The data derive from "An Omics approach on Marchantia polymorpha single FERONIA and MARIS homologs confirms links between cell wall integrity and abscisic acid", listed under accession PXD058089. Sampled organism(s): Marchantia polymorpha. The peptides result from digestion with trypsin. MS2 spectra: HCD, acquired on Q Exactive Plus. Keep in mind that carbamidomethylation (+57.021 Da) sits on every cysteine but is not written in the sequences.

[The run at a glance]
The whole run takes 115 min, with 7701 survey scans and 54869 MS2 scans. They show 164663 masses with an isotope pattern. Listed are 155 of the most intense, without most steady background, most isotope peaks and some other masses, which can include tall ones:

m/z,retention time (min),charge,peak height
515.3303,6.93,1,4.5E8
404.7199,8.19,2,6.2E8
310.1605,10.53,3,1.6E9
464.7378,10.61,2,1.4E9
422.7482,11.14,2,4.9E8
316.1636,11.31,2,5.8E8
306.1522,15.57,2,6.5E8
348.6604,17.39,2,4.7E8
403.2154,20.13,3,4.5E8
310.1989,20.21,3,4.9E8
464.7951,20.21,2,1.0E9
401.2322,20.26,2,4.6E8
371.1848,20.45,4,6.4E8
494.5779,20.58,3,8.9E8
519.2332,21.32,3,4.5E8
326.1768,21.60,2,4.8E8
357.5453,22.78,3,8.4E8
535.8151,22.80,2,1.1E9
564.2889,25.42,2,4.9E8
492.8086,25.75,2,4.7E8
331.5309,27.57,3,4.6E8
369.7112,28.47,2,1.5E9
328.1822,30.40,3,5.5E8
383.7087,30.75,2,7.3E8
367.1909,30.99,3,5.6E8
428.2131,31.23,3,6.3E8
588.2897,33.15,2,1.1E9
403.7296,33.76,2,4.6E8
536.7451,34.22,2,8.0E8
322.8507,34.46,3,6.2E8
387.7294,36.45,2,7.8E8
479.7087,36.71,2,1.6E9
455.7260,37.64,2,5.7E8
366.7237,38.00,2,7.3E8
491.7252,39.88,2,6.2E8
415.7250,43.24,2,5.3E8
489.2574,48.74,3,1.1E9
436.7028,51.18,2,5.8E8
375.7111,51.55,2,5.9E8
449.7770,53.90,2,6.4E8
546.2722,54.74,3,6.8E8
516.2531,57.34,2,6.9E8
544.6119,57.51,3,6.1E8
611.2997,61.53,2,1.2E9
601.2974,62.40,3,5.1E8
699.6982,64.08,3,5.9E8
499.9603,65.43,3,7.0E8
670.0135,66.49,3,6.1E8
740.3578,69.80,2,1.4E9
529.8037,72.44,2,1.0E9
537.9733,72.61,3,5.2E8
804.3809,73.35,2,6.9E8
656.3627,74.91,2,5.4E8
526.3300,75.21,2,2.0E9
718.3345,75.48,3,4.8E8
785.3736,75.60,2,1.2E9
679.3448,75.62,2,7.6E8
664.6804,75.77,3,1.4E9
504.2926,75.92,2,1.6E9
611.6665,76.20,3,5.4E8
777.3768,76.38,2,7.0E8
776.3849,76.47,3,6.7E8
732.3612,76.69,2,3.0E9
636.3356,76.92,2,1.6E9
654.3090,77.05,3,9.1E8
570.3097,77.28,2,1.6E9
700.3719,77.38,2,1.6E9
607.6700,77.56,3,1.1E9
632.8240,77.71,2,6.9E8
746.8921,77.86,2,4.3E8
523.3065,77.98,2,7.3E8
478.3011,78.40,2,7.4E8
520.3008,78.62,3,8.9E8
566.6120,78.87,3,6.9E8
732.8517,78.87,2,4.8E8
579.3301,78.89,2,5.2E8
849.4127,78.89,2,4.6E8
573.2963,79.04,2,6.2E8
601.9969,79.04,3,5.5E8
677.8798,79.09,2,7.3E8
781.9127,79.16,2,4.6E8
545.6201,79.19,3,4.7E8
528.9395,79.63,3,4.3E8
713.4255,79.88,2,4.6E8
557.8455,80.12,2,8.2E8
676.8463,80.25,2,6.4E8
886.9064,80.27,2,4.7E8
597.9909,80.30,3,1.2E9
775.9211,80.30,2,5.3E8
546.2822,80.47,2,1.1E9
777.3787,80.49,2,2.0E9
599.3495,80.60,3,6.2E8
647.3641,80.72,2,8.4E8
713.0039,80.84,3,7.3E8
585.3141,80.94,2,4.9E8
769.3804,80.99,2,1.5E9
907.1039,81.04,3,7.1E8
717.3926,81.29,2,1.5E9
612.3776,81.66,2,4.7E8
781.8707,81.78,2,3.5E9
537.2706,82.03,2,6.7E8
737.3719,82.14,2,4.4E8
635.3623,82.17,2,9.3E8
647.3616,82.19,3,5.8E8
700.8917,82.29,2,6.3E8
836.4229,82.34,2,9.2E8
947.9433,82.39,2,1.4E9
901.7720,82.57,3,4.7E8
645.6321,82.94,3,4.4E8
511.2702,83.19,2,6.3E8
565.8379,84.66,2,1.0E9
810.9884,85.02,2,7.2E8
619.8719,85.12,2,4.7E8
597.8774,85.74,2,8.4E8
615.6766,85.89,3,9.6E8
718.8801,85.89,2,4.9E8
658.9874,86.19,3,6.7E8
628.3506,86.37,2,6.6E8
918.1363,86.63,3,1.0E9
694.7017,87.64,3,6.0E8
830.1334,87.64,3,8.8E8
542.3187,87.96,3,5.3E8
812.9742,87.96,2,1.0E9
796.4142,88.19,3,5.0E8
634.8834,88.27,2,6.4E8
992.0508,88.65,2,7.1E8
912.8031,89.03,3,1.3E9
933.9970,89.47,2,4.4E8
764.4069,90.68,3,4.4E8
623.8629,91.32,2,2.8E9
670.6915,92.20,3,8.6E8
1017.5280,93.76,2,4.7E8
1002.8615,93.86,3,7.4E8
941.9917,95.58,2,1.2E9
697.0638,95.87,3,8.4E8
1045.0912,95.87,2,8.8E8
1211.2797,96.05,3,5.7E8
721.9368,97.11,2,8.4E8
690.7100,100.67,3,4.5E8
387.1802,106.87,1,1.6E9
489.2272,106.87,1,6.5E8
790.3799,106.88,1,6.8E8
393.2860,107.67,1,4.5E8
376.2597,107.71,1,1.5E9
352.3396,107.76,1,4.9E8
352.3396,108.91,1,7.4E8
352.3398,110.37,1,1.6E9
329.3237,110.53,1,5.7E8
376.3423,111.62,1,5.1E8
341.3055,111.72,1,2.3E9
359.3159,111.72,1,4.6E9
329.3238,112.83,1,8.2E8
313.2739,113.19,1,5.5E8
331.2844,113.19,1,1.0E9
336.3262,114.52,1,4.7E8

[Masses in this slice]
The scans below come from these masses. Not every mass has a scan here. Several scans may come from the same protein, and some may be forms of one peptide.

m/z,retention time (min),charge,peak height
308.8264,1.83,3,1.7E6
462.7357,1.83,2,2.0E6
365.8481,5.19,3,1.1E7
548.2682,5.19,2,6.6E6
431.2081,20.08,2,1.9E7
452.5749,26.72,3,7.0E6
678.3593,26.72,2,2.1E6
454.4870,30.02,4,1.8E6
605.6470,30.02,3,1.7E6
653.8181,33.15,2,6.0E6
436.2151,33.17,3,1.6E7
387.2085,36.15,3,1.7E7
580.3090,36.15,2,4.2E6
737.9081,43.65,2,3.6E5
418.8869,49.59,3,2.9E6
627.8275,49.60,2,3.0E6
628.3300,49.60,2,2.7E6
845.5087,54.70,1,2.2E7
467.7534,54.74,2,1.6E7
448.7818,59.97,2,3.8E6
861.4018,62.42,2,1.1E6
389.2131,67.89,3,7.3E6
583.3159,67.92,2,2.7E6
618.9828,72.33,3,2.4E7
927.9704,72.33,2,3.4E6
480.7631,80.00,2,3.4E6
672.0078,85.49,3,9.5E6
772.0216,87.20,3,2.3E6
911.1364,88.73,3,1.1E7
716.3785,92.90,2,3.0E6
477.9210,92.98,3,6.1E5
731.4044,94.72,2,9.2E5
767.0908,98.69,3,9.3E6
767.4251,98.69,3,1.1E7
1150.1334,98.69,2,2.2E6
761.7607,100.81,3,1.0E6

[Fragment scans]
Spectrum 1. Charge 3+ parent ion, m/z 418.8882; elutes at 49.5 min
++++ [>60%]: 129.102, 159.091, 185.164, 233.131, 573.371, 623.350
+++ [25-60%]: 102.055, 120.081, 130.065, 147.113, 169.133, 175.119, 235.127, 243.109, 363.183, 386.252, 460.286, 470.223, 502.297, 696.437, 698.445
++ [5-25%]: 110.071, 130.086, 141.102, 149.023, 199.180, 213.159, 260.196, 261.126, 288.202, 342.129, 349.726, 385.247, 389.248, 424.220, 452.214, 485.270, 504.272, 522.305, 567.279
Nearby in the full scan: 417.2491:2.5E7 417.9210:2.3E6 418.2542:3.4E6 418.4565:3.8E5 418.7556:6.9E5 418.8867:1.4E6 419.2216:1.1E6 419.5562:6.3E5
Peak assignments: 147.113 y1 +K; 260.196 y2 +L; 502.297 y4 +NQ; 470.223 b4; 567.279 b5 +P; 129.102 y1-H2O; 130.086 y1-NH3; 485.270 y4-NH3; 452.214 b4-H2O; 342.129 internal PED; 102.055 immonium E; 159.091 immonium W
Proposed peptide: KPEDPWNQLK
Conf.: 99%
Source protein: Methyltransferase FkbM domain-containing protein (AXG93_138s1030, A0A176VND2)

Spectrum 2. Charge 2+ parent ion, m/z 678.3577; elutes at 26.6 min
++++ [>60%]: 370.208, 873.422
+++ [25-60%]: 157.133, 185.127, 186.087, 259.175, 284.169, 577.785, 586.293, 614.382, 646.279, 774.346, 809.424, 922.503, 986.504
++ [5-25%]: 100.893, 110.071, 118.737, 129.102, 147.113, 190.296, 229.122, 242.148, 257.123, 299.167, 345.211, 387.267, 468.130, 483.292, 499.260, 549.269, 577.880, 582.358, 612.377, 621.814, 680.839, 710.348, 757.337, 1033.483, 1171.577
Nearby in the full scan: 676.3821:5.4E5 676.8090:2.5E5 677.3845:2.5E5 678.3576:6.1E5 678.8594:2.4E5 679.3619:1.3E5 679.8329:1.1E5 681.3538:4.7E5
Peak assignments: 147.113 y1 +K; 284.169 y2 +H; 499.260 y4 +SQ; 774.346 y6 +QM[Oxidation]; 873.422 y7 +V; 986.504 y8 +I; 1171.577 y10 +GQ; 586.293 y10++; 621.814 y11++ +A; 185.127 b2 +LA; 242.148 b3 +G; 370.208 b4 +Q; 483.292 b5 +I; 582.358 b6 +V; 129.102 y1-H2O; 757.337 y6-NH3; 809.424 y7-CH4SO; 922.503 y8-CH4SO; 549.269 y9-NH3++; 577.785 y10-NH3++; 157.133 a2; 186.087 internal GQ; 257.123 internal AGQ; 299.167 internal GQI; 110.071 immonium H
Proposed peptide: LAGQIVQM[Oxidation]SQHK
Conf.: 99%
Source protein: PUM-HD domain-containing protein (Mp_7g16700, A0AAF6C0G2)

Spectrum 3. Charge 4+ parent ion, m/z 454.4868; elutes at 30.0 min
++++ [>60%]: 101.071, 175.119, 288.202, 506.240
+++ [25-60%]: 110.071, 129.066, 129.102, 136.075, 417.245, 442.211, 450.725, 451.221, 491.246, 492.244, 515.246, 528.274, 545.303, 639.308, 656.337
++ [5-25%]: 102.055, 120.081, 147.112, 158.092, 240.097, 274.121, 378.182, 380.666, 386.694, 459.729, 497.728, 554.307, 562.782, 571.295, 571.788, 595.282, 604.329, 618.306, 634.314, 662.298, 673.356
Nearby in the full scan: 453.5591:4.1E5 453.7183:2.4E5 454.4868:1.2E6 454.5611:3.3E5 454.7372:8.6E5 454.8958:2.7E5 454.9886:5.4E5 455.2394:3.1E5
Peak assignments: 175.119 y1 +R; 288.202 y2 +I; 417.245 y3 +E; 545.303 y4 +Q; 673.356 y5 +Q; 451.221 b7++; 515.246 b8++ +Q; 571.788 b9++ +L; 158.092 y1-NH3; 528.274 y4-NH3; 656.337 y5-NH3; 240.097 b2-H2O; 378.182 b6-H2O++; 442.211 b7-H2O++; 506.240 b8-H2O++; 562.782 b9-H2O++; 102.055 a1; 101.071 immonium Q; 110.071 immonium H
Proposed peptide: EQLHQHQQLQQEIR
Conf.: 99%
Source protein: PUM-HD domain-containing protein (Mp_7g16700, A0AAF6C0G2)

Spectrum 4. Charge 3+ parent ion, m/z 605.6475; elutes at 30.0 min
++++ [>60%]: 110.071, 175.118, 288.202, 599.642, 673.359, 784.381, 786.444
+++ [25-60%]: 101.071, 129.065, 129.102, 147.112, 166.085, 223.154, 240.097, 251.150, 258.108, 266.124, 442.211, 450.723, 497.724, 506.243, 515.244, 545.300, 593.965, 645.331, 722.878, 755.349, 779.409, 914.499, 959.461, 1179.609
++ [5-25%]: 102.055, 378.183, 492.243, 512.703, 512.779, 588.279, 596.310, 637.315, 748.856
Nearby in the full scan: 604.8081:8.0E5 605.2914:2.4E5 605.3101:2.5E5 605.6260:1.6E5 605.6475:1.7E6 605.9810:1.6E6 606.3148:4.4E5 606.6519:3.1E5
The same neutral mass as scan 3, in a different charge state and at about the same time. Recurring here: that scan's b8++, y1, y2, y4 and y5.
Peak assignments: 175.118 y1 +R; 288.202 y2 +I; 545.300 y4 +QE; 673.359 y5 +Q; 786.444 y6 +L; 914.499 y7 +Q; 1179.609 y9 +HQ; 722.878 y11++ +HQ; 779.409 y12++ +L; 258.108 b2 +EQ; 515.244 b8++; 512.779 y8-H2O++; 645.331 y10-H2O++; 240.097 b2-H2O; 755.349 b6-H2O; 378.183 b6-H2O++; 442.211 b7-H2O++; 506.243 b8-H2O++; 102.055 a1; 599.642 parent-H2O+++; 223.154 internal LH-CO; 251.150 internal LH; 266.124 internal HQ; 101.071 immonium Q; 110.071 immonium H
Proposed peptide: EQLHQHQQLQQEIR
Conf.: 99%
Source protein: PUM-HD domain-containing protein (Mp_7g16700, A0AAF6C0G2)

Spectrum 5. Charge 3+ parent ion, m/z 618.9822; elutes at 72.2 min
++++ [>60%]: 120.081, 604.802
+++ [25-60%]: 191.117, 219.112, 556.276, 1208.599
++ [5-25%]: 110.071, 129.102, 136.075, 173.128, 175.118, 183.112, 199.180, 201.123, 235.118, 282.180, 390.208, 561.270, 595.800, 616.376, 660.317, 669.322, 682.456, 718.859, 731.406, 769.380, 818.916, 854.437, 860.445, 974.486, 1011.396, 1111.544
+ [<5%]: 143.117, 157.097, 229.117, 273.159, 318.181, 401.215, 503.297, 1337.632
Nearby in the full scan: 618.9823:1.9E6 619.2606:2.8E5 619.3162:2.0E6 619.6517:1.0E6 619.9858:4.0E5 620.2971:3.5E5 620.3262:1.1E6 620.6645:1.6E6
Peak assignments: 175.118 y1 +R; 390.208 y3 +SQ; 503.297 y4 +L; 616.376 y5 +L; 731.406 y6 +D; 860.445 y7 +E; 974.486 y8 +N; 1111.544 y9 +H; 556.276 y9++; 1208.599 y10 +P; 604.802 y10++; 1337.632 y11 +E; 669.322 y11++; 718.859 y12++ +V; 769.380 y13++ +T; 818.916 y14++ +V; 854.437 y15++ +A; 219.112 b2 +FA; 318.181 b3 +V; 595.800 y10-H2O++; 660.317 y11-H2O++; 401.215 b4-H2O; 191.117 a2; 173.128 internal VT-CO; 183.112 internal VT-H2O; 201.123 internal VT; 229.117 internal VE; 235.118 internal PH; 110.071 immonium H; 120.081 immonium F
Proposed peptide: FAVTVEPHNEDLLSQR
Conf.: 99%
Source protein: hydroxyacylglutathione hydrolase (AXG93_2788s1060, A0A176WI75)

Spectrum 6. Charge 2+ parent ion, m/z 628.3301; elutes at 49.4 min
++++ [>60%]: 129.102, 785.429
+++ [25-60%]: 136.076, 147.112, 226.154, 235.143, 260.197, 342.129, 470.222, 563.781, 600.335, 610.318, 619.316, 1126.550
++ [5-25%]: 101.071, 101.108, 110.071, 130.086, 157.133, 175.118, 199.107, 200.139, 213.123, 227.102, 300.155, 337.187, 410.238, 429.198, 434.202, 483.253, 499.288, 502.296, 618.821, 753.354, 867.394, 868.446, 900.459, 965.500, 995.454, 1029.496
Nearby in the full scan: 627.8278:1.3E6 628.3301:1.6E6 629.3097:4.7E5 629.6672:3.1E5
Peak assignments: 147.112 y1 +K; 260.197 y2 +L; 502.296 y4 +NQ; 785.429 y6 +PW; 900.459 y7 +D; 1029.496 y8 +E; 1126.550 y9 +P; 563.781 y9++; 226.154 b2 +KP; 470.222 b4 +ED; 753.354 b6 +PW; 867.394 b7 +N; 434.202 b7++; 995.454 b8 +Q; 129.102 y1-H2O; 130.086 y1-NH3; 337.187 b3-H2O; 101.108 a1; 618.821 parent-H2O++; 619.316 parent-NH3++; 199.107 internal PE-CO; 227.102 internal PE; 342.129 internal PED; 101.071 immonium Q
Proposed peptide: KPEDPWNQLK isolated at M+1
Conf.: 99%
Source protein: Methyltransferase FkbM domain-containing protein (AXG93_138s1030, A0A176VND2)

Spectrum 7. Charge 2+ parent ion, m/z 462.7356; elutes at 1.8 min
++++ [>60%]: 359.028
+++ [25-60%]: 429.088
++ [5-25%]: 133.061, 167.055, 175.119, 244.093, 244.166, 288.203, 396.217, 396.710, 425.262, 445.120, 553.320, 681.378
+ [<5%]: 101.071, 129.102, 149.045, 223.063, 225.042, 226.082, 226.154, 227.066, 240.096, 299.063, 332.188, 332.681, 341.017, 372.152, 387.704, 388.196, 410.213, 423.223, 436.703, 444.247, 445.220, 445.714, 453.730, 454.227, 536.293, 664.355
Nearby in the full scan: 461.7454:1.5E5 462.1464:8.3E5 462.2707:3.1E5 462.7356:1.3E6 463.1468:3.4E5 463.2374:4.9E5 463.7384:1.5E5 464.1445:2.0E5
Peak assignments: 175.119 y1 +R; 288.203 y2 +L; 425.262 y3 +H; 553.320 y4 +Q; 681.378 y5 +Q; 244.093 b2 +DQ; 372.152 b3 +Q; 536.293 y4-NH3; 664.355 y5-NH3; 332.681 y5-NH3++; 396.710 y6-NH3++; 226.082 b2-H2O; 227.066 b2-NH3; 453.730 parent-H2O++; 454.227 parent-NH3++; 101.071 immonium Q
Proposed peptide: DQQQHLR
Conf.: 99%
Source protein: PUM-HD domain-containing protein (Mp_7g16700, A0AAF6C0G2)

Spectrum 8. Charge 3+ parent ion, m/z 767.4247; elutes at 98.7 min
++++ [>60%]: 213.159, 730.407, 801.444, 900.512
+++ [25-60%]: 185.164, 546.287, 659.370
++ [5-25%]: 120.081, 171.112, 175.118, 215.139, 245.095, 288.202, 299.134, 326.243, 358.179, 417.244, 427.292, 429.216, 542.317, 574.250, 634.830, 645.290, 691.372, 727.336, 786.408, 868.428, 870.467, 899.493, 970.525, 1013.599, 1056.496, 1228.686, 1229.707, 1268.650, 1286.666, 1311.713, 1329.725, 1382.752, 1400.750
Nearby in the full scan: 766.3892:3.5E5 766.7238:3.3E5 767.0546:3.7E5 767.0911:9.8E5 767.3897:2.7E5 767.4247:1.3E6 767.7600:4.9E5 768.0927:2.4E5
Peak assignments: 175.118 y1 +R; 288.202 y2 +L; 417.244 y3 +E; 546.287 y4 +E; 659.370 y5 +L; 730.407 y6 +A; 801.444 y7 +A; 900.512 y8 +V; 1013.599 y9 +I; 1228.686 y12 +GGT; 1329.725 y13 +T; 213.159 b2 +VL; 326.243 b3 +I; 427.292 b4 +T; 542.317 b5 +D; 786.408 b7 +PM[Oxidation]; 899.493 b8 +L; 970.525 b9 +A; 1286.666 b13; 1311.713 y13-H2O; 1382.752 y14-H2O; 870.467 y17-H2O++; 1268.650 b13-H2O; 185.164 a2; 171.112 internal VA; 215.139 internal IT; 245.095 internal PM[Oxidation]; 358.179 internal PM[Oxidation]L; 429.216 internal PM[Oxidation]LA
Proposed peptide: VLITDPM[Oxidation]LATGGTIVAALEELR isolated at M+1
Conf.: 90%
Also possible: VLITDP[Oxidation]MLATGGTIVAALEELR isolated at M+1 (prob. 5%)
The fragments leave the site open.
Source protein: uracil phosphoribosyltransferase (Mp_6g03290, A0AAF6BN35)

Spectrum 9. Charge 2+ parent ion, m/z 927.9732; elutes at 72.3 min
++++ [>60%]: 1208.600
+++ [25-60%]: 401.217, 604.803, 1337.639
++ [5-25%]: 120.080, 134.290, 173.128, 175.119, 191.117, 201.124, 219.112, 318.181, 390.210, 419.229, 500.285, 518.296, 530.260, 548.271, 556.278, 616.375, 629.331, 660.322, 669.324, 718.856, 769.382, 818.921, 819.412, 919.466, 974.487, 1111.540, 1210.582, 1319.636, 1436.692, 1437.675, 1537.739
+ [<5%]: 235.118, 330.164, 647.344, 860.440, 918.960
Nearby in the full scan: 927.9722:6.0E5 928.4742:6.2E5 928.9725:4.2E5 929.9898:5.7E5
The same neutral mass as scan 5, at another charge and at about the same time. Shared peaks include scan 5's y9++, y10, y10++, y11, y11++, y12++, y13++ and y14++.
Peak assignments: 175.119 y1 +R; 390.210 y3 +SQ; 616.375 y5 +LL; 860.440 y7 +ED; 974.487 y8 +N; 1111.540 y9 +H; 556.278 y9++; 1208.600 y10 +P; 604.803 y10++; 1337.639 y11 +E; 669.324 y11++; 1436.692 y12 +V; 718.856 y12++; 1537.739 y13 +T; 769.382 y13++; 818.921 y14++ +V; 219.112 b2 +FA; 318.181 b3 +V; 419.229 b4 +T; 518.296 b5 +V; 647.344 b6 +E; 1319.636 y11-H2O; 660.322 y11-H2O++; 401.217 b4-H2O; 500.285 b5-H2O; 629.331 b6-H2O; 191.117 a2; 918.960 parent-H2O++; 919.466 parent-NH3++; 173.128 internal VT-CO; 201.124 internal VT; 235.118 internal PH; 330.164 internal TVE; 120.080 immonium F
Proposed peptide: FAVTVEPHNEDLLSQR
Conf.: 99%
Source protein: hydroxyacylglutathione hydrolase (AXG93_2788s1060, A0A176WI75)

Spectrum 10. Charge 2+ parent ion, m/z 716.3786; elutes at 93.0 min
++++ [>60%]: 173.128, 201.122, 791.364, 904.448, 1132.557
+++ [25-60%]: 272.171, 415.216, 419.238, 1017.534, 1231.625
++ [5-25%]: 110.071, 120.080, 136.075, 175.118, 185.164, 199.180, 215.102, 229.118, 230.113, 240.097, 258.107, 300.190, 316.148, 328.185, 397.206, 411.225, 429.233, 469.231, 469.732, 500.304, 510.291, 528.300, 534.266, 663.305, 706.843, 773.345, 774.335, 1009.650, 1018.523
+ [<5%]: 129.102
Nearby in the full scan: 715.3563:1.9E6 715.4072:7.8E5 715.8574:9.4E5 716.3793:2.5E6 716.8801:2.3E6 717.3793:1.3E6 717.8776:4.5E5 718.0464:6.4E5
Peak assignments: 175.118 y1 +R; 272.171 y2 +P; 419.238 y3 +F; 534.266 y4 +D; 663.305 y5 +E; 791.364 y6 +Q; 904.448 y7 +I; 1017.534 y8 +L; 1132.557 y9 +D; 1231.625 y10 +V; 201.122 b2 +SL; 300.190 b3 +V; 415.216 b4 +D; 528.300 b5 +L; 774.335 y6-NH3; 397.206 b4-H2O; 510.291 b5-H2O; 173.128 a2; 500.304 a5; 215.102 internal VD; 229.118 internal DL; 230.113 internal QE-CO; 240.097 internal QE-H2O; 258.107 internal QE; 328.185 internal LVD; 120.080 immonium F
Proposed peptide: SLVDLIQEDFPR
Conf.: 99%
Source protein: PUM-HD domain-containing protein (Mp_7g16700, A0AAF6C0G2)

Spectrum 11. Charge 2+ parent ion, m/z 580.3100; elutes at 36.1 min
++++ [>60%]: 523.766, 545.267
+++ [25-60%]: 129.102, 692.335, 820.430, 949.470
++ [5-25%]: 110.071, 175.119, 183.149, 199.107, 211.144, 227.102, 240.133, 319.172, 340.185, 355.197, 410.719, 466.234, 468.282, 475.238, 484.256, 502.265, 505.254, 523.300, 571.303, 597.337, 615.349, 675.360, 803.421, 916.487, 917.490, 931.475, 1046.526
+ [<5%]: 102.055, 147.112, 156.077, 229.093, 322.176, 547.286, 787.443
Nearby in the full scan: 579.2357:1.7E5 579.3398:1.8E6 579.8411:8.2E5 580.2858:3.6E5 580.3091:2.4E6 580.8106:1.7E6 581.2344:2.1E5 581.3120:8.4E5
Peak assignments: 175.119 y1 +R; 319.172 y3 +GS; 545.267 y5 +PE; 692.335 y6 +F; 820.430 y7 +K; 410.719 y7++; 949.470 y8 +E; 475.238 y8++; 1046.526 y9 +P; 523.766 y9++; 211.144 b2 +LP; 340.185 b3 +E; 468.282 b4 +K; 615.349 b5 +F; 466.234 y8-H2O++; 322.176 b3-H2O; 597.337 b5-H2O; 183.149 a2; 571.303 parent-H2O++; 199.107 internal PE-CO; 227.102 internal PE; 355.197 internal PEK; 502.265 internal PEKF; 102.055 immonium E
Proposed peptide: LPEKFPEGSR
Conf.: 99%
Source protein: uracil phosphoribosyltransferase (Mp_6g03290, A0AAF6BN35)

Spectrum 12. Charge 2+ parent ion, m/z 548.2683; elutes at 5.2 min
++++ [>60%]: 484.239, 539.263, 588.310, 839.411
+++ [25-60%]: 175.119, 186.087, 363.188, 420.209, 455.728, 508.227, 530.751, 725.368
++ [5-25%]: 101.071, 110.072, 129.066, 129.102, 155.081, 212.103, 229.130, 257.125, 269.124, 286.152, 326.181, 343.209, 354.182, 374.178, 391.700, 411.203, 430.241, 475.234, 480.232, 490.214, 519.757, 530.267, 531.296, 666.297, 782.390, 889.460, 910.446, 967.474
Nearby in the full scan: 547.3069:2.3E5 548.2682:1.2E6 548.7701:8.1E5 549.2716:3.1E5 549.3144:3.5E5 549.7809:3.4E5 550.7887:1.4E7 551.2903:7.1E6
Peak assignments: 175.119 y1 +R; 343.209 y3 +PA; 430.241 y4 +S; 588.310 y6 +GT; 725.368 y7 +H; 363.188 y7++; 782.390 y8 +G; 391.700 y8++; 839.411 y9 +G; 420.209 y9++; 910.446 y10 +A; 455.728 y10++; 967.474 y11 +G; 484.239 y11++; 519.757 y12++ +A; 129.066 b2 +GA; 186.087 b3 +G; 257.125 b4 +A; 508.227 b7 +GGH; 666.297 b9 +GT; 229.130 y2-NH3; 326.181 y3-NH3; 354.182 y7-H2O++; 411.203 y9-H2O++; 475.234 y11-H2O++; 490.214 b7-H2O; 101.071 a2; 480.232 a7; 539.263 parent-H2O++; 110.072 immonium H
Proposed peptide: GAGAGGHGTSPAR
Conf.: 99%
Source protein: PUM-HD domain-containing protein (Mp_7g16700, A0AAF6C0G2)

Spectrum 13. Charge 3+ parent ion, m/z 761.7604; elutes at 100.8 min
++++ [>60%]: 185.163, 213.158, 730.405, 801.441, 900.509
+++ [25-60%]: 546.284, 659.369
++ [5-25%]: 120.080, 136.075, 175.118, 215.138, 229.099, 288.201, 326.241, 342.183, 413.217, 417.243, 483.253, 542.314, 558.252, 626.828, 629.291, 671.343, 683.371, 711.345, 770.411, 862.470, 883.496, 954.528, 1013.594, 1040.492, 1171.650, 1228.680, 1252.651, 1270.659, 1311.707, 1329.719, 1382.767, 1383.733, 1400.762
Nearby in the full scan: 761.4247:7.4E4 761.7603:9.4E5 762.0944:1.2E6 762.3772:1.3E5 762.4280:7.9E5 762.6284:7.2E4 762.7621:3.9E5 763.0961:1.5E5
Peak assignments: 175.118 y1 +R; 288.201 y2 +L; 417.243 y3 +E; 546.284 y4 +E; 659.369 y5 +L; 730.405 y6 +A; 801.441 y7 +A; 900.509 y8 +V; 1013.594 y9 +I; 1171.650 y11 +GT; 1228.680 y12 +G; 1329.719 y13 +T; 1400.762 y14 +A; 213.158 b2 +VL; 326.241 b3 +I; 542.314 b5 +TD; 770.411 b7 +PM; 883.496 b8 +L; 954.528 b9 +A; 1270.659 b13; 1383.733 b14 +I; 1311.707 y13-H2O; 1382.767 y14-H2O; 862.470 y17-H2O++; 1252.651 b13-H2O; 185.163 a2; 215.138 internal IT; 229.099 internal PM; 342.183 internal PML; 413.217 internal PMLA
Proposed peptide: VLITDPMLATGGTIVAALEELR
Conf.: 99%
Source protein: uracil phosphoribosyltransferase (Mp_6g03290, A0AAF6BN35)

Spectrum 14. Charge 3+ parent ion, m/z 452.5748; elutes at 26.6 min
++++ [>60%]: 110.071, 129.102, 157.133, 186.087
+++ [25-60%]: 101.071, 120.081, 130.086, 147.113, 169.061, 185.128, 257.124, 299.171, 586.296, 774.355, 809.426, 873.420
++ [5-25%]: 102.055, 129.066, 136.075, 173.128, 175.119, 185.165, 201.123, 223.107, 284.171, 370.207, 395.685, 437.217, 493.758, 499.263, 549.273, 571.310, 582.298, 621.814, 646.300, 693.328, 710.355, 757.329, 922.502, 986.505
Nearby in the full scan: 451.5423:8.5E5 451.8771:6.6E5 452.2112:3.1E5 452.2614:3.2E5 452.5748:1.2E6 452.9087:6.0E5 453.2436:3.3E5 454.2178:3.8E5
Same neutral mass as scan 2, at another charge and at about the same time. Recurring here: scan 2's y1, y2, y4, y6, y7, y8, y10++ and y11++.
Peak assignments: 147.113 y1 +K; 284.171 y2 +H; 499.263 y4 +SQ; 646.300 y5 +M[Oxidation]; 774.355 y6 +Q; 873.420 y7 +V; 437.217 y7++; 986.505 y8 +I; 493.758 y8++; 586.296 y10++ +GQ; 621.814 y11++ +A; 185.128 b2 +LA; 370.207 b4 +GQ; 129.102 y1-H2O; 130.086 y1-NH3; 582.298 y5-CH4SO; 710.355 y6-CH4SO; 757.329 y6-NH3; 809.426 y7-CH4SO; 922.502 y8-CH4SO; 549.273 y9-NH3++; 157.133 a2; 129.066 internal AG; 186.087 internal GQ; 257.124 internal AGQ; 299.171 internal GQI; 101.071 immonium Q; 110.071 immonium H
Proposed peptide: LAGQIVQM[Oxidation]SQHK
Conf.: 99%
Source protein: PUM-HD domain-containing protein (Mp_7g16700, A0AAF6C0G2)

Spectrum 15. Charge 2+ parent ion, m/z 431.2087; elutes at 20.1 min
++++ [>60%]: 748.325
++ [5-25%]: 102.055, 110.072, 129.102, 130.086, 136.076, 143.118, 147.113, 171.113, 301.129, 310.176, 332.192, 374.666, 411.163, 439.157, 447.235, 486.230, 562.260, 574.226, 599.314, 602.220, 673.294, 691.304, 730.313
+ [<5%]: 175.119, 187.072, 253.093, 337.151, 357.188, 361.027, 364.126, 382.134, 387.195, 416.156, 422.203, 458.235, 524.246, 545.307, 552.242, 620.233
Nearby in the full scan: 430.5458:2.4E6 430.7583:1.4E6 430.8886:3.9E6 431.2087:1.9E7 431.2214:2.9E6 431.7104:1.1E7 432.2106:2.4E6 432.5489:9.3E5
Peak assignments: 147.113 y1 +K; 310.176 y2 +Y; 447.235 y3 +H; 562.260 y4 +D; 691.304 y5 +E; 171.113 b2 +AV; 552.242 b5 +EDH; 129.102 y1-H2O; 130.086 y1-NH3; 673.294 y5-H2O; 337.151 y5-H2O++; 143.118 a2; 524.246 a5; 422.203 parent-H2O++; 364.126 internal EDH-H2O; 382.134 internal EDH; 416.156 internal DHY; 102.055 immonium E; 110.072 immonium H; 136.076 immonium Y
Proposed peptide: AVEDHYK
Conf.: 70%
Probable co-eluting peptide: RAEELM[Oxidation]NVGQK/3 at m/z 430.89, with 332.192 y3; 357.188 b3; 486.230 b4; 545.307 y5; 599.314 b5

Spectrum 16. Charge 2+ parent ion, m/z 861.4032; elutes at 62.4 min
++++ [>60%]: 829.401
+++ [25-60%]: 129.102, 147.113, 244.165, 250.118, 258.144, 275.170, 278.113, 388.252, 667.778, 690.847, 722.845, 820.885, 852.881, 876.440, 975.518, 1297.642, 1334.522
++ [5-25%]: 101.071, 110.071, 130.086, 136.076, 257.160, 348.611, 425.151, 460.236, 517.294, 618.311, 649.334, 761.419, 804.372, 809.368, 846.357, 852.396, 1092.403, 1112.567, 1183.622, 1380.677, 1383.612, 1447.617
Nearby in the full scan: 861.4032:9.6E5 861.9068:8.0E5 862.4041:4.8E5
Peak assignments: 147.113 y1 +K; 275.170 y2 +Q; 388.252 y3 +L; 517.294 y4 +E; 761.419 y6 +ML; 876.440 y7 +D; 975.518 y8 +V; 1112.567 y9 +H; 1183.622 y10 +A; 1297.642 y12 +GG; 649.334 y12++; 722.845 y13++ +M[Oxidation]; 804.372 y14++ +Y; 278.113 b2 +NY; 425.151 b3 +M[Oxidation]; 846.357 b8; 1092.403 b10 +DM; 1334.522 b12 +LE; 667.778 b12++; 1447.617 b13 +L; 129.102 y1-H2O; 130.086 y1-NH3; 257.160 y2-H2O; 258.144 y2-NH3; 690.847 y13-CH4SO++; 250.118 a2; 829.401 parent-CH4SO++; 852.396 parent-H2O++; 852.881 parent-NH3++; 101.071 immonium Q; 110.071 immonium H; 136.076 immonium Y
Proposed peptide: NYM[Oxidation]GGAHVDMLELQK
Conf.: 99%
Source protein: PUM-HD domain-containing protein (Mp_7g16700, A0AAF6C0G2)

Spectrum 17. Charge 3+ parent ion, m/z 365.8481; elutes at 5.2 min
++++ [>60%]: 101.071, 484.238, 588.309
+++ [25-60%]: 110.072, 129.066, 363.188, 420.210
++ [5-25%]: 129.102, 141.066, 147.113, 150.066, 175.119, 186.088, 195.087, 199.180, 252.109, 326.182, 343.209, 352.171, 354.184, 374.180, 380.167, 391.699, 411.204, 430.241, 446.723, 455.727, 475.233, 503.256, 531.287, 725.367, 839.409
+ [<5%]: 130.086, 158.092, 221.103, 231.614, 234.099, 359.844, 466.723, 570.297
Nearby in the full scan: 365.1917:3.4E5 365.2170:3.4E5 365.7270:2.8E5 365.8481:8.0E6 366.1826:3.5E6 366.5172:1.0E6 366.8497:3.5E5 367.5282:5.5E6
The same neutral mass as scan 12, at another charge and at about the same time. Recurring here: that scan's y6, y7, y7++, y8++, y9, y9++, y10++ and y11++.
Peak assignments: 175.119 y1 +R; 343.209 y3 +PA; 430.241 y4 +S; 531.287 y5 +T; 588.309 y6 +G; 725.367 y7 +H; 363.188 y7++; 391.699 y8++ +G; 839.409 y9 +G; 420.210 y9++; 455.727 y10++ +A; 484.238 y11++ +G; 129.066 b2 +GA; 186.088 b3 +G; 326.182 y3-NH3; 570.297 y6-H2O; 354.184 y7-H2O++; 411.204 y9-H2O++; 446.723 y10-H2O++; 475.233 y11-H2O++; 101.071 a2; 158.092 a3; 359.844 parent-H2O+++; 195.087 internal GH; 252.109 internal GGH; 110.072 immonium H
Proposed peptide: GAGAGGHGTSPAR
Conf.: 99%
Source protein: PUM-HD domain-containing protein (Mp_7g16700, A0AAF6C0G2)

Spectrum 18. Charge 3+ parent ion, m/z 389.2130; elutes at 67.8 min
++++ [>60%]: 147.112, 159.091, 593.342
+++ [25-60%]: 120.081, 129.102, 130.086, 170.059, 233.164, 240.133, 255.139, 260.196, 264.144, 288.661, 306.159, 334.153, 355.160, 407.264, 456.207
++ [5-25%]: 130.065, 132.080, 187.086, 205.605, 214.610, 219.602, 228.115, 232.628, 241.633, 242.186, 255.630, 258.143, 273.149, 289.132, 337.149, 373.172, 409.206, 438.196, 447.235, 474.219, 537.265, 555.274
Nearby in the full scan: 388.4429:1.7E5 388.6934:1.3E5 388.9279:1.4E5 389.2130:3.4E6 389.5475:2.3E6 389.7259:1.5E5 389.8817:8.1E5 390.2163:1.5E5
Peak assignments: 147.112 y1 +K; 260.196 y2 +I; 407.264 y3 +F; 593.342 y4 +W; 258.143 b2 +EK; 373.172 b3 +D; 187.086 b3++; 474.219 b4 +T; 129.102 y1-H2O; 130.086 y1-NH3; 242.186 y2-H2O; 288.661 y4-NH3++; 240.133 b2-H2O; 355.160 b3-H2O; 456.207 b4-H2O; 555.274 b5-H2O; 306.159 internal WF-CO; 334.153 internal WF; 447.235 internal WFI; 120.081 immonium F; 159.091 immonium W
Proposed peptide: EKDTVWFIK
Conf.: 99%
Source protein: Thioredoxin domain-containing protein (AXG93_1862s1200, A0A176W924)

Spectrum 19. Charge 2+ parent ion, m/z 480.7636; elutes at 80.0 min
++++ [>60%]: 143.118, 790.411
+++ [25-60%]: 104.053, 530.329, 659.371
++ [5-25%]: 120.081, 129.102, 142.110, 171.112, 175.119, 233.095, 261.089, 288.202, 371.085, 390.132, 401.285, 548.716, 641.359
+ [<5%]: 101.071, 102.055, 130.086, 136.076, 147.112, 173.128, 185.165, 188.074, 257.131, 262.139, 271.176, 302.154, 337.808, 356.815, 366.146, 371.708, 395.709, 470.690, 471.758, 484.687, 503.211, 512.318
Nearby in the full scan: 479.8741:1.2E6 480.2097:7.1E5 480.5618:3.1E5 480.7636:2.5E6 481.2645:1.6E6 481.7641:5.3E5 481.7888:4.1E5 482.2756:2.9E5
Peak assignments: 175.119 y1 +R; 288.202 y2 +L; 401.285 y3 +I; 530.329 y4 +E; 659.371 y5 +E; 790.411 y6 +M; 395.709 y6++; 171.112 b2 +GI; 302.154 b3 +M; 271.176 y2-NH3; 512.318 y4-H2O; 641.359 y5-H2O; 143.118 a2; 471.758 parent-H2O++; 233.095 internal ME-CO; 261.089 internal ME; 390.132 internal MEE; 102.055 immonium E; 104.053 immonium M
Proposed peptide: GIMEEILR
Conf.: 99%
Source protein: PUM-HD domain-containing protein (Mp_7g16700, A0AAF6C0G2)

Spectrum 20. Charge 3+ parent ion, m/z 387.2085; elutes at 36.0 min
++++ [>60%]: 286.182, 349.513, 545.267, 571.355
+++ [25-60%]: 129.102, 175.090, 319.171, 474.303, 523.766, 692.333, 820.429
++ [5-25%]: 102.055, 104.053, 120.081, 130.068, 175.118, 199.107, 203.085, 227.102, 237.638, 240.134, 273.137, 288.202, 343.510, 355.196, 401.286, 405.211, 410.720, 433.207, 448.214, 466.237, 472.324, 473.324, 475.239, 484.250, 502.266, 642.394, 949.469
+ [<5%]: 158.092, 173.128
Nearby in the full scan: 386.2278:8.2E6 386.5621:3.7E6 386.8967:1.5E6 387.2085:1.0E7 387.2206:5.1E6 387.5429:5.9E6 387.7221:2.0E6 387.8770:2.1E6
The same neutral mass as scan 11, at another charge and at about the same time. The peaks in common include that scan's y3, y5, y6, y7, y7++, y8, y8++ and y9++.
Peak assignments: 175.118 y1 +R; 319.171 y3 +GS; 448.214 y4 +E; 545.267 y5 +P; 273.137 y5++; 692.333 y6 +F; 820.429 y7 +K; 410.720 y7++; 949.469 y8 +E; 475.239 y8++; 523.766 y9++ +P; 349.513 y9+++; 158.092 y1-NH3; 466.237 y8-H2O++; 484.250 b9-H2O++; 355.196 internal PEK; 405.211 internal EKF; 502.266 internal PEKF; 102.055 immonium E; 120.081 immonium F
Proposed peptide: LPEKFPEGSR
Conf.: 99%
Source protein: uracil phosphoribosyltransferase (Mp_6g03290, A0AAF6BN35)

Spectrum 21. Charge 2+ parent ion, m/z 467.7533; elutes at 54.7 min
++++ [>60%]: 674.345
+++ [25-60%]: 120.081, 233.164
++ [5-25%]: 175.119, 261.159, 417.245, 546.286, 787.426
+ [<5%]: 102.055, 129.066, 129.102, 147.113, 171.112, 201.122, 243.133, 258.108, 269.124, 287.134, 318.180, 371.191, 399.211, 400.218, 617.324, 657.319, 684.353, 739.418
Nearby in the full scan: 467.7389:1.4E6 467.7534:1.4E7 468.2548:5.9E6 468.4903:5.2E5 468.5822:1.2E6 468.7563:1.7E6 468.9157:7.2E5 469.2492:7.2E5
Peak assignments: 147.113 y1 +K; 417.245 y4 +NGV; 546.286 y5 +E; 674.345 y6 +Q; 787.426 y7 +L; 261.159 b2 +FL; 129.102 y1-H2O; 400.218 y4-NH3; 657.319 y6-NH3; 233.164 a2; 258.108 internal QE; 371.191 internal LQE; 102.055 immonium E; 120.081 immonium F
Proposed peptide: FLQENGVK
Conf.: 90%
Source protein: DUF4200 domain-containing protein (AXG93_3856s1010, A0A176VXH9)

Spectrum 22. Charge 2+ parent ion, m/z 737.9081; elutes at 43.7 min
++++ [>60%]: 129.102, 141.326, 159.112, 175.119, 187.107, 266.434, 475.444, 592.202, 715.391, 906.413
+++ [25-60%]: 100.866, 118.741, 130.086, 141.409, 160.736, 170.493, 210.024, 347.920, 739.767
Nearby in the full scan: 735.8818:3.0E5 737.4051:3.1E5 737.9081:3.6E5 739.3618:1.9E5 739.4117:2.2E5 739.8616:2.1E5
Peak assignments: none made
Proposed peptide: no peptide assigned

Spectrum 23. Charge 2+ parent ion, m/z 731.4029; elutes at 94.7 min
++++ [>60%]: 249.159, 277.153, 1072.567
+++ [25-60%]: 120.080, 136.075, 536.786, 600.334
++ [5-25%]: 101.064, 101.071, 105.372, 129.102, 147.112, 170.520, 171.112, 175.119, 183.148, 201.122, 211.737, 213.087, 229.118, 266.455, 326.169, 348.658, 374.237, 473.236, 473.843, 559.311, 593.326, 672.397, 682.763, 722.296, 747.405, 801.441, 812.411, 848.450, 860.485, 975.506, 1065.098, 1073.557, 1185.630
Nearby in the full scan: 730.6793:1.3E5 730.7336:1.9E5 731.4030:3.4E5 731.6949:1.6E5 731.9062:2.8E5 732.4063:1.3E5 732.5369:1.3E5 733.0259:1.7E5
Peak assignments: 147.112 y1 +K; 374.237 y3 +LN; 600.334 y5 +PE; 747.405 y6 +F; 860.485 y7 +L; 975.506 y8 +D; 1072.567 y9 +P; 536.786 y9++; 1185.630 y10 +L; 593.326 y10++; 277.153 b2 +IY; 129.102 y1-H2O; 249.159 a2; 201.122 internal DL-CO; 213.087 internal PD; 229.118 internal DL; 326.169 internal LPD; 473.236 internal PDLF; 120.080 immonium F; 136.075 immonium Y
Proposed peptide: IYLPDLFPELNK
Conf.: 99%
Source protein: Hexosyltransferase (AXG93_3810s1190, A0A176VCY2)

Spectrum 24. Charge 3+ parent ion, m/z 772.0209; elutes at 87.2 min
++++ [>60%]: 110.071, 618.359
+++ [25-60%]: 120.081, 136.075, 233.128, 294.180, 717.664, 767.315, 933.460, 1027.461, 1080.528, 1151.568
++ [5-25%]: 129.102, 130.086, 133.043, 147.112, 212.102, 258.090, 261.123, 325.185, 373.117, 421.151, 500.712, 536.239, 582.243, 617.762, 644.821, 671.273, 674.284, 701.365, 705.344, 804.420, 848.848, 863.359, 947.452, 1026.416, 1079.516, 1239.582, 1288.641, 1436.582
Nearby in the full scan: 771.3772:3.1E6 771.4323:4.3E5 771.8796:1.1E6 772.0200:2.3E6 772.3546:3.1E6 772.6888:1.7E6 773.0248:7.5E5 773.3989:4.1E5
Peak assignments: 147.112 y1 +K; 294.180 y2 +F; 618.359 y5 +PNL; 804.420 y7 +AD; 933.460 y8 +E; 1080.528 y9 +F; 1151.568 y10 +A; 1288.641 y11 +H; 644.821 y11++; 701.365 y12++ +I; 947.452 y16++; 1027.461 y17++ +C; 717.664 y18+++ +P; 261.123 b2 +YP; 421.151 b3 +C; 1026.416 b8; 582.243 b9++ +H; 617.762 b10++ +A; 848.848 b14++; 129.102 y1-H2O; 130.086 y1-NH3; 233.128 a2; 212.102 internal PN; 258.090 internal PC; 325.185 internal PNL; 373.117 internal PCD; 110.071 immonium H; 120.081 immonium F; 133.043 immonium C(cam); 136.075 immonium Y
Proposed peptide: YPCDFTEIHAFEADPNLFK
Conf.: 98%
Source protein: Methyltransferase FkbM domain-containing protein (AXG93_138s1030, A0A176VND2)

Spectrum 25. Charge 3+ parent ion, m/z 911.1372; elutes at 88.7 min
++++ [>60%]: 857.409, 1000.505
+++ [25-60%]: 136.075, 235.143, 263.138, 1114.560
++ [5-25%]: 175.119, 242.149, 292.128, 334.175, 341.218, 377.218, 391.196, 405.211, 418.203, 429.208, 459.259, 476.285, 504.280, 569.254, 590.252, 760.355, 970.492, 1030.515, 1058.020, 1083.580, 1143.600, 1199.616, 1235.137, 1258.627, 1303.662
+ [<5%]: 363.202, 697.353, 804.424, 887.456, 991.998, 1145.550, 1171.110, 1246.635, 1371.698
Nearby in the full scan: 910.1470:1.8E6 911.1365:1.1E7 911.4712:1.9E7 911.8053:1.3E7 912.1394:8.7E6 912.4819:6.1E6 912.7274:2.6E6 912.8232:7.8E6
Peak assignments: 175.119 y1 +R; 418.203 y4 +AGD; 590.252 y6 +GD; 760.355 y8 +GL; 857.409 y9 +P; 429.208 y9++; 970.492 y10 +I; 1083.580 y11 +I; 1246.635 y12 +Y; 1303.662 y13 +G; 887.456 y17++; 1000.505 y19++ +PE; 1058.020 y20++ +D; 1114.560 y21++ +I; 1171.110 y22++ +I; 1199.616 y23++ +G; 1235.137 y24++ +A; 263.138 b2 +VY; 334.175 b3 +A; 391.196 b4 +G; 504.280 b5 +I; 991.998 y19-NH3++; 235.143 a2; 363.202 a4; 476.285 a5; 242.149 internal AGI; 292.128 internal YAG; 405.211 internal YAGI; 569.254 internal PELND; 697.353 internal PELNDK; 136.075 immonium Y
Proposed peptide: VYAGIIDPELNDKGYIIPGLGDAGDR
Conf.: 99%
Source protein: uracil phosphoribosyltransferase (Mp_6g03290, A0AAF6BN35)

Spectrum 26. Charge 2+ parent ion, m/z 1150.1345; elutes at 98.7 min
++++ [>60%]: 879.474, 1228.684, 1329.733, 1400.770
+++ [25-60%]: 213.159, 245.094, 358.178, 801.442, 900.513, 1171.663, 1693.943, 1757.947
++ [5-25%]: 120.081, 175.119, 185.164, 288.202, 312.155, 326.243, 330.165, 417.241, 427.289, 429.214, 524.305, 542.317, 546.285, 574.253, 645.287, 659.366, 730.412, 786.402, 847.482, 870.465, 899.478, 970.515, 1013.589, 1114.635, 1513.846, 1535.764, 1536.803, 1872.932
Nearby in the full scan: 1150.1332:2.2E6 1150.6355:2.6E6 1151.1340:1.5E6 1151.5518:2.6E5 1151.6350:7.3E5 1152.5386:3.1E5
Against scan 13, the neutral mass is about 16.00 Da heavier. Shared peaks include scan 13's y6, y7, y8, y9, y11, y12, y13 and y14. Moved by the same mass: scan 13's b7 to 786.402, b8 to 899.478, b9 to 970.515.
Peak assignments: 175.119 y1 +R; 288.202 y2 +L; 417.241 y3 +E; 546.285 y4 +E; 659.366 y5 +L; 730.412 y6 +A; 801.442 y7 +A; 900.513 y8 +V; 1013.589 y9 +I; 1114.635 y10 +T; 1171.663 y11 +G; 1228.684 y12 +G; 1329.733 y13 +T; 1400.770 y14 +A; 1513.846 y15 +L; 1757.947 y17 +PM[Oxidation]; 879.474 y17++; 213.159 b2 +VL; 326.243 b3 +I; 427.289 b4 +T; 542.317 b5 +D; 786.402 b7 +PM[Oxidation]; 899.478 b8 +L; 970.515 b9 +A; 1693.943 y17-CH4SO; 870.465 y17-H2O++; 524.305 b5-H2O; 185.164 a2; 245.094 internal PM[Oxidation]; 312.155 internal ITD-H2O; 330.165 internal ITD; 358.178 internal PM[Oxidation]L; 429.214 internal PM[Oxidation]LA
Proposed peptide: VLITDPM[Oxidation]LATGGTIVAALEELR
Conf.: 99%
Source protein: uracil phosphoribosyltransferase (Mp_6g03290, A0AAF6BN35)

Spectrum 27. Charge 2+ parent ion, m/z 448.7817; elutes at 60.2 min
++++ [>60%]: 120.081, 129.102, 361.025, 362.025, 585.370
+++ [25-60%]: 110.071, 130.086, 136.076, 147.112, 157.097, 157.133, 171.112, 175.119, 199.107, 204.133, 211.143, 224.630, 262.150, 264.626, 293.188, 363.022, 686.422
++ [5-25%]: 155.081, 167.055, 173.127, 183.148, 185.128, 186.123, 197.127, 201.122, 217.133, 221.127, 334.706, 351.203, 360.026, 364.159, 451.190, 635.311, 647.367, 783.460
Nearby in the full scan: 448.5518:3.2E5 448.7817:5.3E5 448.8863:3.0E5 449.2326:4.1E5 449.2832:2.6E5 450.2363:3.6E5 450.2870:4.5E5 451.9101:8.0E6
Peak assignments: 175.119 y1 +R; 262.150 y2 +S; 585.370 y5 +PLI; 293.188 y5++; 686.422 y6 +T; 211.143 b2 +LP; 334.706 y6-H2O++; 183.148 a2
Proposed peptide: LPTPLISR
Conf.: 99%
Source protein: PUM-HD domain-containing protein (Mp_7g16700, A0AAF6C0G2)

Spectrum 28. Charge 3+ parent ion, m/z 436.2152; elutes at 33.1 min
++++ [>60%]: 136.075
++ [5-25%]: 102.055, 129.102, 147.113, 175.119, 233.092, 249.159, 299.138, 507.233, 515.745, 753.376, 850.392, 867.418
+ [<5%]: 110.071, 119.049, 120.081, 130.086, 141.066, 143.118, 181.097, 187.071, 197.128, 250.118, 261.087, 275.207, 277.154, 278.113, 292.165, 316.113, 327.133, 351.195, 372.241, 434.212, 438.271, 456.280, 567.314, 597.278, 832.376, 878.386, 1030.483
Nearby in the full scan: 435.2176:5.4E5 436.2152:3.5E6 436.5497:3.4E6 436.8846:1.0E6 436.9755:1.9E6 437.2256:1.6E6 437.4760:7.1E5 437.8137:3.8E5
Peak assignments: 147.113 y1 +K; 275.207 y2 +K; 438.271 y3 +Y; 567.314 y4 +E; 753.376 y6 +GE; 867.418 y7 +N; 434.212 y7++; 1030.483 y8 +Y; 515.745 y8++; 597.278 y9++ +Y; 277.154 b2 +LY; 129.102 y1-H2O; 130.086 y1-NH3; 850.392 y7-NH3; 507.233 y8-NH3++; 249.159 a2; 187.071 internal GE; 250.118 internal YN-CO; 278.113 internal YN; 292.165 internal YK; 299.138 internal YY-CO; 316.113 internal GEE; 327.133 internal YY; 102.055 immonium E; 136.075 immonium Y
Proposed peptide: LYYNGEEYKK
Conf.: 99%
Source protein: Thioredoxin domain-containing protein (AXG93_1862s1200, A0A176W924)

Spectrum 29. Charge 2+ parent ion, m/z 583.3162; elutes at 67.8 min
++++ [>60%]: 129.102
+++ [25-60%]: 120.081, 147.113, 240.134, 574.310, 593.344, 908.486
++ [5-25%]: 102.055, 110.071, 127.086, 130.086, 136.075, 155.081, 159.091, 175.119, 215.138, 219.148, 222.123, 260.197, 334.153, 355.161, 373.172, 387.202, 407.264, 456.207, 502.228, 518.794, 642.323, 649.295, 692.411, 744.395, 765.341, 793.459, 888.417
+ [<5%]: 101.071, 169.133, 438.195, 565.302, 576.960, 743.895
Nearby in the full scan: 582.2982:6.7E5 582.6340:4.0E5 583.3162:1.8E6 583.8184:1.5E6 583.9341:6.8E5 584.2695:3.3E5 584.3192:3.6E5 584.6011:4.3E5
Same neutral mass as scan 18, in a different charge state and at about the same time. Shared peaks include that scan's b3, y1, y2, y3 and y4.
Peak assignments: 147.113 y1 +K; 260.197 y2 +I; 407.264 y3 +F; 593.344 y4 +W; 692.411 y5 +V; 793.459 y6 +T; 908.486 y7 +D; 518.794 y8++ +K; 373.172 b3 +EKD; 129.102 y1-H2O; 130.086 y1-NH3; 240.134 b2-H2O; 355.161 b3-H2O; 456.207 b4-H2O; 888.417 b7-H2O; 102.055 a1; 574.310 parent-H2O++; 334.153 internal WF; 387.202 internal TVW; 502.228 internal DTVW; 120.081 immonium F; 159.091 immonium W
Proposed peptide: EKDTVWFIK
Conf.: 99%
Source protein: Thioredoxin domain-containing protein (AXG93_1862s1200, A0A176W924)

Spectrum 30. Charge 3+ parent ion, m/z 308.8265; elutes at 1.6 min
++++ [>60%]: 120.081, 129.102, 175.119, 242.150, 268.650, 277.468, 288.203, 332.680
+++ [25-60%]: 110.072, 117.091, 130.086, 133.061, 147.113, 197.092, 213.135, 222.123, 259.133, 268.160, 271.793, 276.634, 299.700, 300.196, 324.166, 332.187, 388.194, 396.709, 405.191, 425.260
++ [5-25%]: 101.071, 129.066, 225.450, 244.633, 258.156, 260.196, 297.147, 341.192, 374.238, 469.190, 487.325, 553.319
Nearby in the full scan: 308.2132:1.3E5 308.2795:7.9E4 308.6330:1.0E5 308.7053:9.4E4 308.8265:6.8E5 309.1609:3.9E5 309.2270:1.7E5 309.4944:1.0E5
The same neutral mass as scan 7, in a different charge state and at about the same time. Shared peaks include scan 7's y1, y2, y3 and y4.
Peak assignments: 175.119 y1 +R; 288.203 y2 +L; 425.260 y3 +H; 213.135 y3++; 553.319 y4 +Q; 341.192 y5++ +Q; 268.650 y4-NH3++; 332.680 y5-NH3++; 396.709 y6-NH3++; 101.071 immonium Q; 110.072 immonium H
Proposed peptide: DQQQHLR
Conf.: 99%
Source protein: PUM-HD domain-containing protein (Mp_7g16700, A0AAF6C0G2)

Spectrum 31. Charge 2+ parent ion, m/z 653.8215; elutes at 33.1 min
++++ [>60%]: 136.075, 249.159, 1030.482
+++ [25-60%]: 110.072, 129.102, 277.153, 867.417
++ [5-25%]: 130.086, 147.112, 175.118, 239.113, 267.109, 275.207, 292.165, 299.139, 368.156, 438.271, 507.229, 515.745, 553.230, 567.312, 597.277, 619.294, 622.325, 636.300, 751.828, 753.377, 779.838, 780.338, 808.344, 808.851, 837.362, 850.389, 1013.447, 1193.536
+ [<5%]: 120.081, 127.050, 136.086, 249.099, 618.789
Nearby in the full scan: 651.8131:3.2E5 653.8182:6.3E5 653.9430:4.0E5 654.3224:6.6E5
The same neutral mass as scan 28, in a different charge state and at about the same time. Recurring here: that scan's y2, y3, y4, y6, y7, y8, y8++ and y9++.
Peak assignments: 147.112 y1 +K; 275.207 y2 +K; 438.271 y3 +Y; 567.312 y4 +E; 753.377 y6 +GE; 867.417 y7 +N; 1030.482 y8 +Y; 515.745 y8++; 1193.536 y9 +Y; 597.277 y9++; 277.153 b2 +LY; 129.102 y1-H2O; 130.086 y1-NH3; 850.389 y7-NH3; 1013.447 y8-NH3; 507.229 y8-NH3++; 249.159 a2; 292.165 internal YK; 136.075 immonium Y
Proposed peptide: LYYNGEEYKK
Conf.: 99%
Source protein: Thioredoxin domain-containing protein (AXG93_1862s1200, A0A176W924)

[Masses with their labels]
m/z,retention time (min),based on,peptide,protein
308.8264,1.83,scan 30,DQQQHLR,PUM-HD domain-containing protein (A0AAF6C0G2)
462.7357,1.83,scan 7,DQQQHLR,PUM-HD domain-containing protein (A0AAF6C0G2)
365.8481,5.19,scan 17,GAGAGGHGTSPAR,PUM-HD domain-containing protein (A0AAF6C0G2)
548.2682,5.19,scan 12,GAGAGGHGTSPAR,PUM-HD domain-containing protein (A0AAF6C0G2)
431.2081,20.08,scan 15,AVEDHYK (uncertain),-
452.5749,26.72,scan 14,LAGQIVQM[Oxidation]SQHK,PUM-HD domain-containing protein (A0AAF6C0G2)
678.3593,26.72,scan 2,LAGQIVQM[Oxidation]SQHK,PUM-HD domain-containing protein (A0AAF6C0G2)
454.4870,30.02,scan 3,EQLHQHQQLQQEIR,PUM-HD domain-containing protein (A0AAF6C0G2)
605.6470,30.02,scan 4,EQLHQHQQLQQEIR,PUM-HD domain-containing protein (A0AAF6C0G2)
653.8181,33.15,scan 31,LYYNGEEYKK,Thioredoxin domain-containing protein (A0A176W924)
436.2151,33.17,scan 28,LYYNGEEYKK,Thioredoxin domain-containing protein (A0A176W924)
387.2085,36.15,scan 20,LPEKFPEGSR,uracil phosphoribosyltransferase (A0AAF6BN35)
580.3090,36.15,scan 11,LPEKFPEGSR,uracil phosphoribosyltransferase (A0AAF6BN35)
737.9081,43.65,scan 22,unknown,-
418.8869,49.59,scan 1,KPEDPWNQLK,Methyltransferase FkbM domain-containing protein (A0A176VND2)
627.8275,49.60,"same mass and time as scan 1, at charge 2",KPEDPWNQLK,Methyltransferase FkbM domain-containing protein (A0A176VND2)
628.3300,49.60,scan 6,KPEDPWNQLK isolated at M+1,Methyltransferase FkbM domain-containing protein (A0A176VND2)
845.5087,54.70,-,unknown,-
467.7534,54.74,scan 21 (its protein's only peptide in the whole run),FLQENGVK,DUF4200 domain-containing protein (A0A176VXH9) (rests on one peptide)
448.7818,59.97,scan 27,LPTPLISR,PUM-HD domain-containing protein (A0AAF6C0G2)
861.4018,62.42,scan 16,NYM[Oxidation]GGAHVDMLELQK,PUM-HD domain-containing protein (A0AAF6C0G2)
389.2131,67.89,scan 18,EKDTVWFIK,Thioredoxin domain-containing protein (A0A176W924)
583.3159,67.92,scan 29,EKDTVWFIK,Thioredoxin domain-containing protein (A0A176W924)
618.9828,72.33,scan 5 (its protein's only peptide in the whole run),FAVTVEPHNEDLLSQR,hydroxyacylglutathione hydrolase (A0A176WI75) (rests on one peptide)
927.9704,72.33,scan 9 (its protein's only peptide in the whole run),FAVTVEPHNEDLLSQR,hydroxyacylglutathione hydrolase (A0A176WI75) (rests on one peptide)
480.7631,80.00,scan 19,GIMEEILR,PUM-HD domain-containing protein (A0AAF6C0G2)
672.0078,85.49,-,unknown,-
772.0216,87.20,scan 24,YPCDFTEIHAFEADPNLFK,Methyltransferase FkbM domain-containing protein (A0A176VND2)
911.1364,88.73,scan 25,VYAGIIDPELNDKGYIIPGLGDAGDR,uracil phosphoribosyltransferase (A0AAF6BN35)
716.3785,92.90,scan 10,SLVDLIQEDFPR,PUM-HD domain-containing protein (A0AAF6C0G2)
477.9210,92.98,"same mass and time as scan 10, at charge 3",SLVDLIQEDFPR,PUM-HD domain-containing protein (A0AAF6C0G2)
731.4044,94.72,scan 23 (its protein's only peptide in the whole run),IYLPDLFPELNK,Hexosyltransferase (A0A176VCY2) (rests on one peptide)
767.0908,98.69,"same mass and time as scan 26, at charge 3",VLITDPM[Oxidation]LATGGTIVAALEELR,uracil phosphoribosyltransferase (A0AAF6BN35)
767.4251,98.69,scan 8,VLITDPM[Oxidation]LATGGTIVAALEELR isolated at M+1 (site uncertain),uracil phosphoribosyltransferase (A0AAF6BN35)
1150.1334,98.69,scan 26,VLITDPM[Oxidation]LATGGTIVAALEELR,uracil phosphoribosyltransferase (A0AAF6BN35)
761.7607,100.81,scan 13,VLITDPMLATGGTIVAALEELR,uracil phosphoribosyltransferase (A0AAF6BN35)

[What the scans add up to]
- Scans 1, 6 and 24: 2 peptides of Methyltransferase FkbM domain-containing protein (AXG93_138s1030, A0A176VND2). These scans cover residues 209-218 and 298-316 of its 456 residues.
- Scans 2, 3, 4, 7, 10, 12, 14, 16, 17, 19, 27 and 30: 8 peptides of PUM-HD domain-containing protein (Mp_7g16700, A0AAF6C0G2). These scans cover residues 28-40, 143-150, 243-254, 386-406, 640-654, 964-971 and 1005-1016 of its 1127 residues.
- Scans 8, 11, 13, 20, 25 and 26: 3 peptides of uracil phosphoribosyltransferase (Mp_6g03290, A0AAF6BN35). These scans cover residues 207-238 and 271-296 of its 300 residues.
- Scans 18, 28, 29 and 31: 2 peptides of Thioredoxin domain-containing protein (AXG93_1862s1200, A0A176W924). These scans cover residues 37-45 and 101-110 of its 144 residues.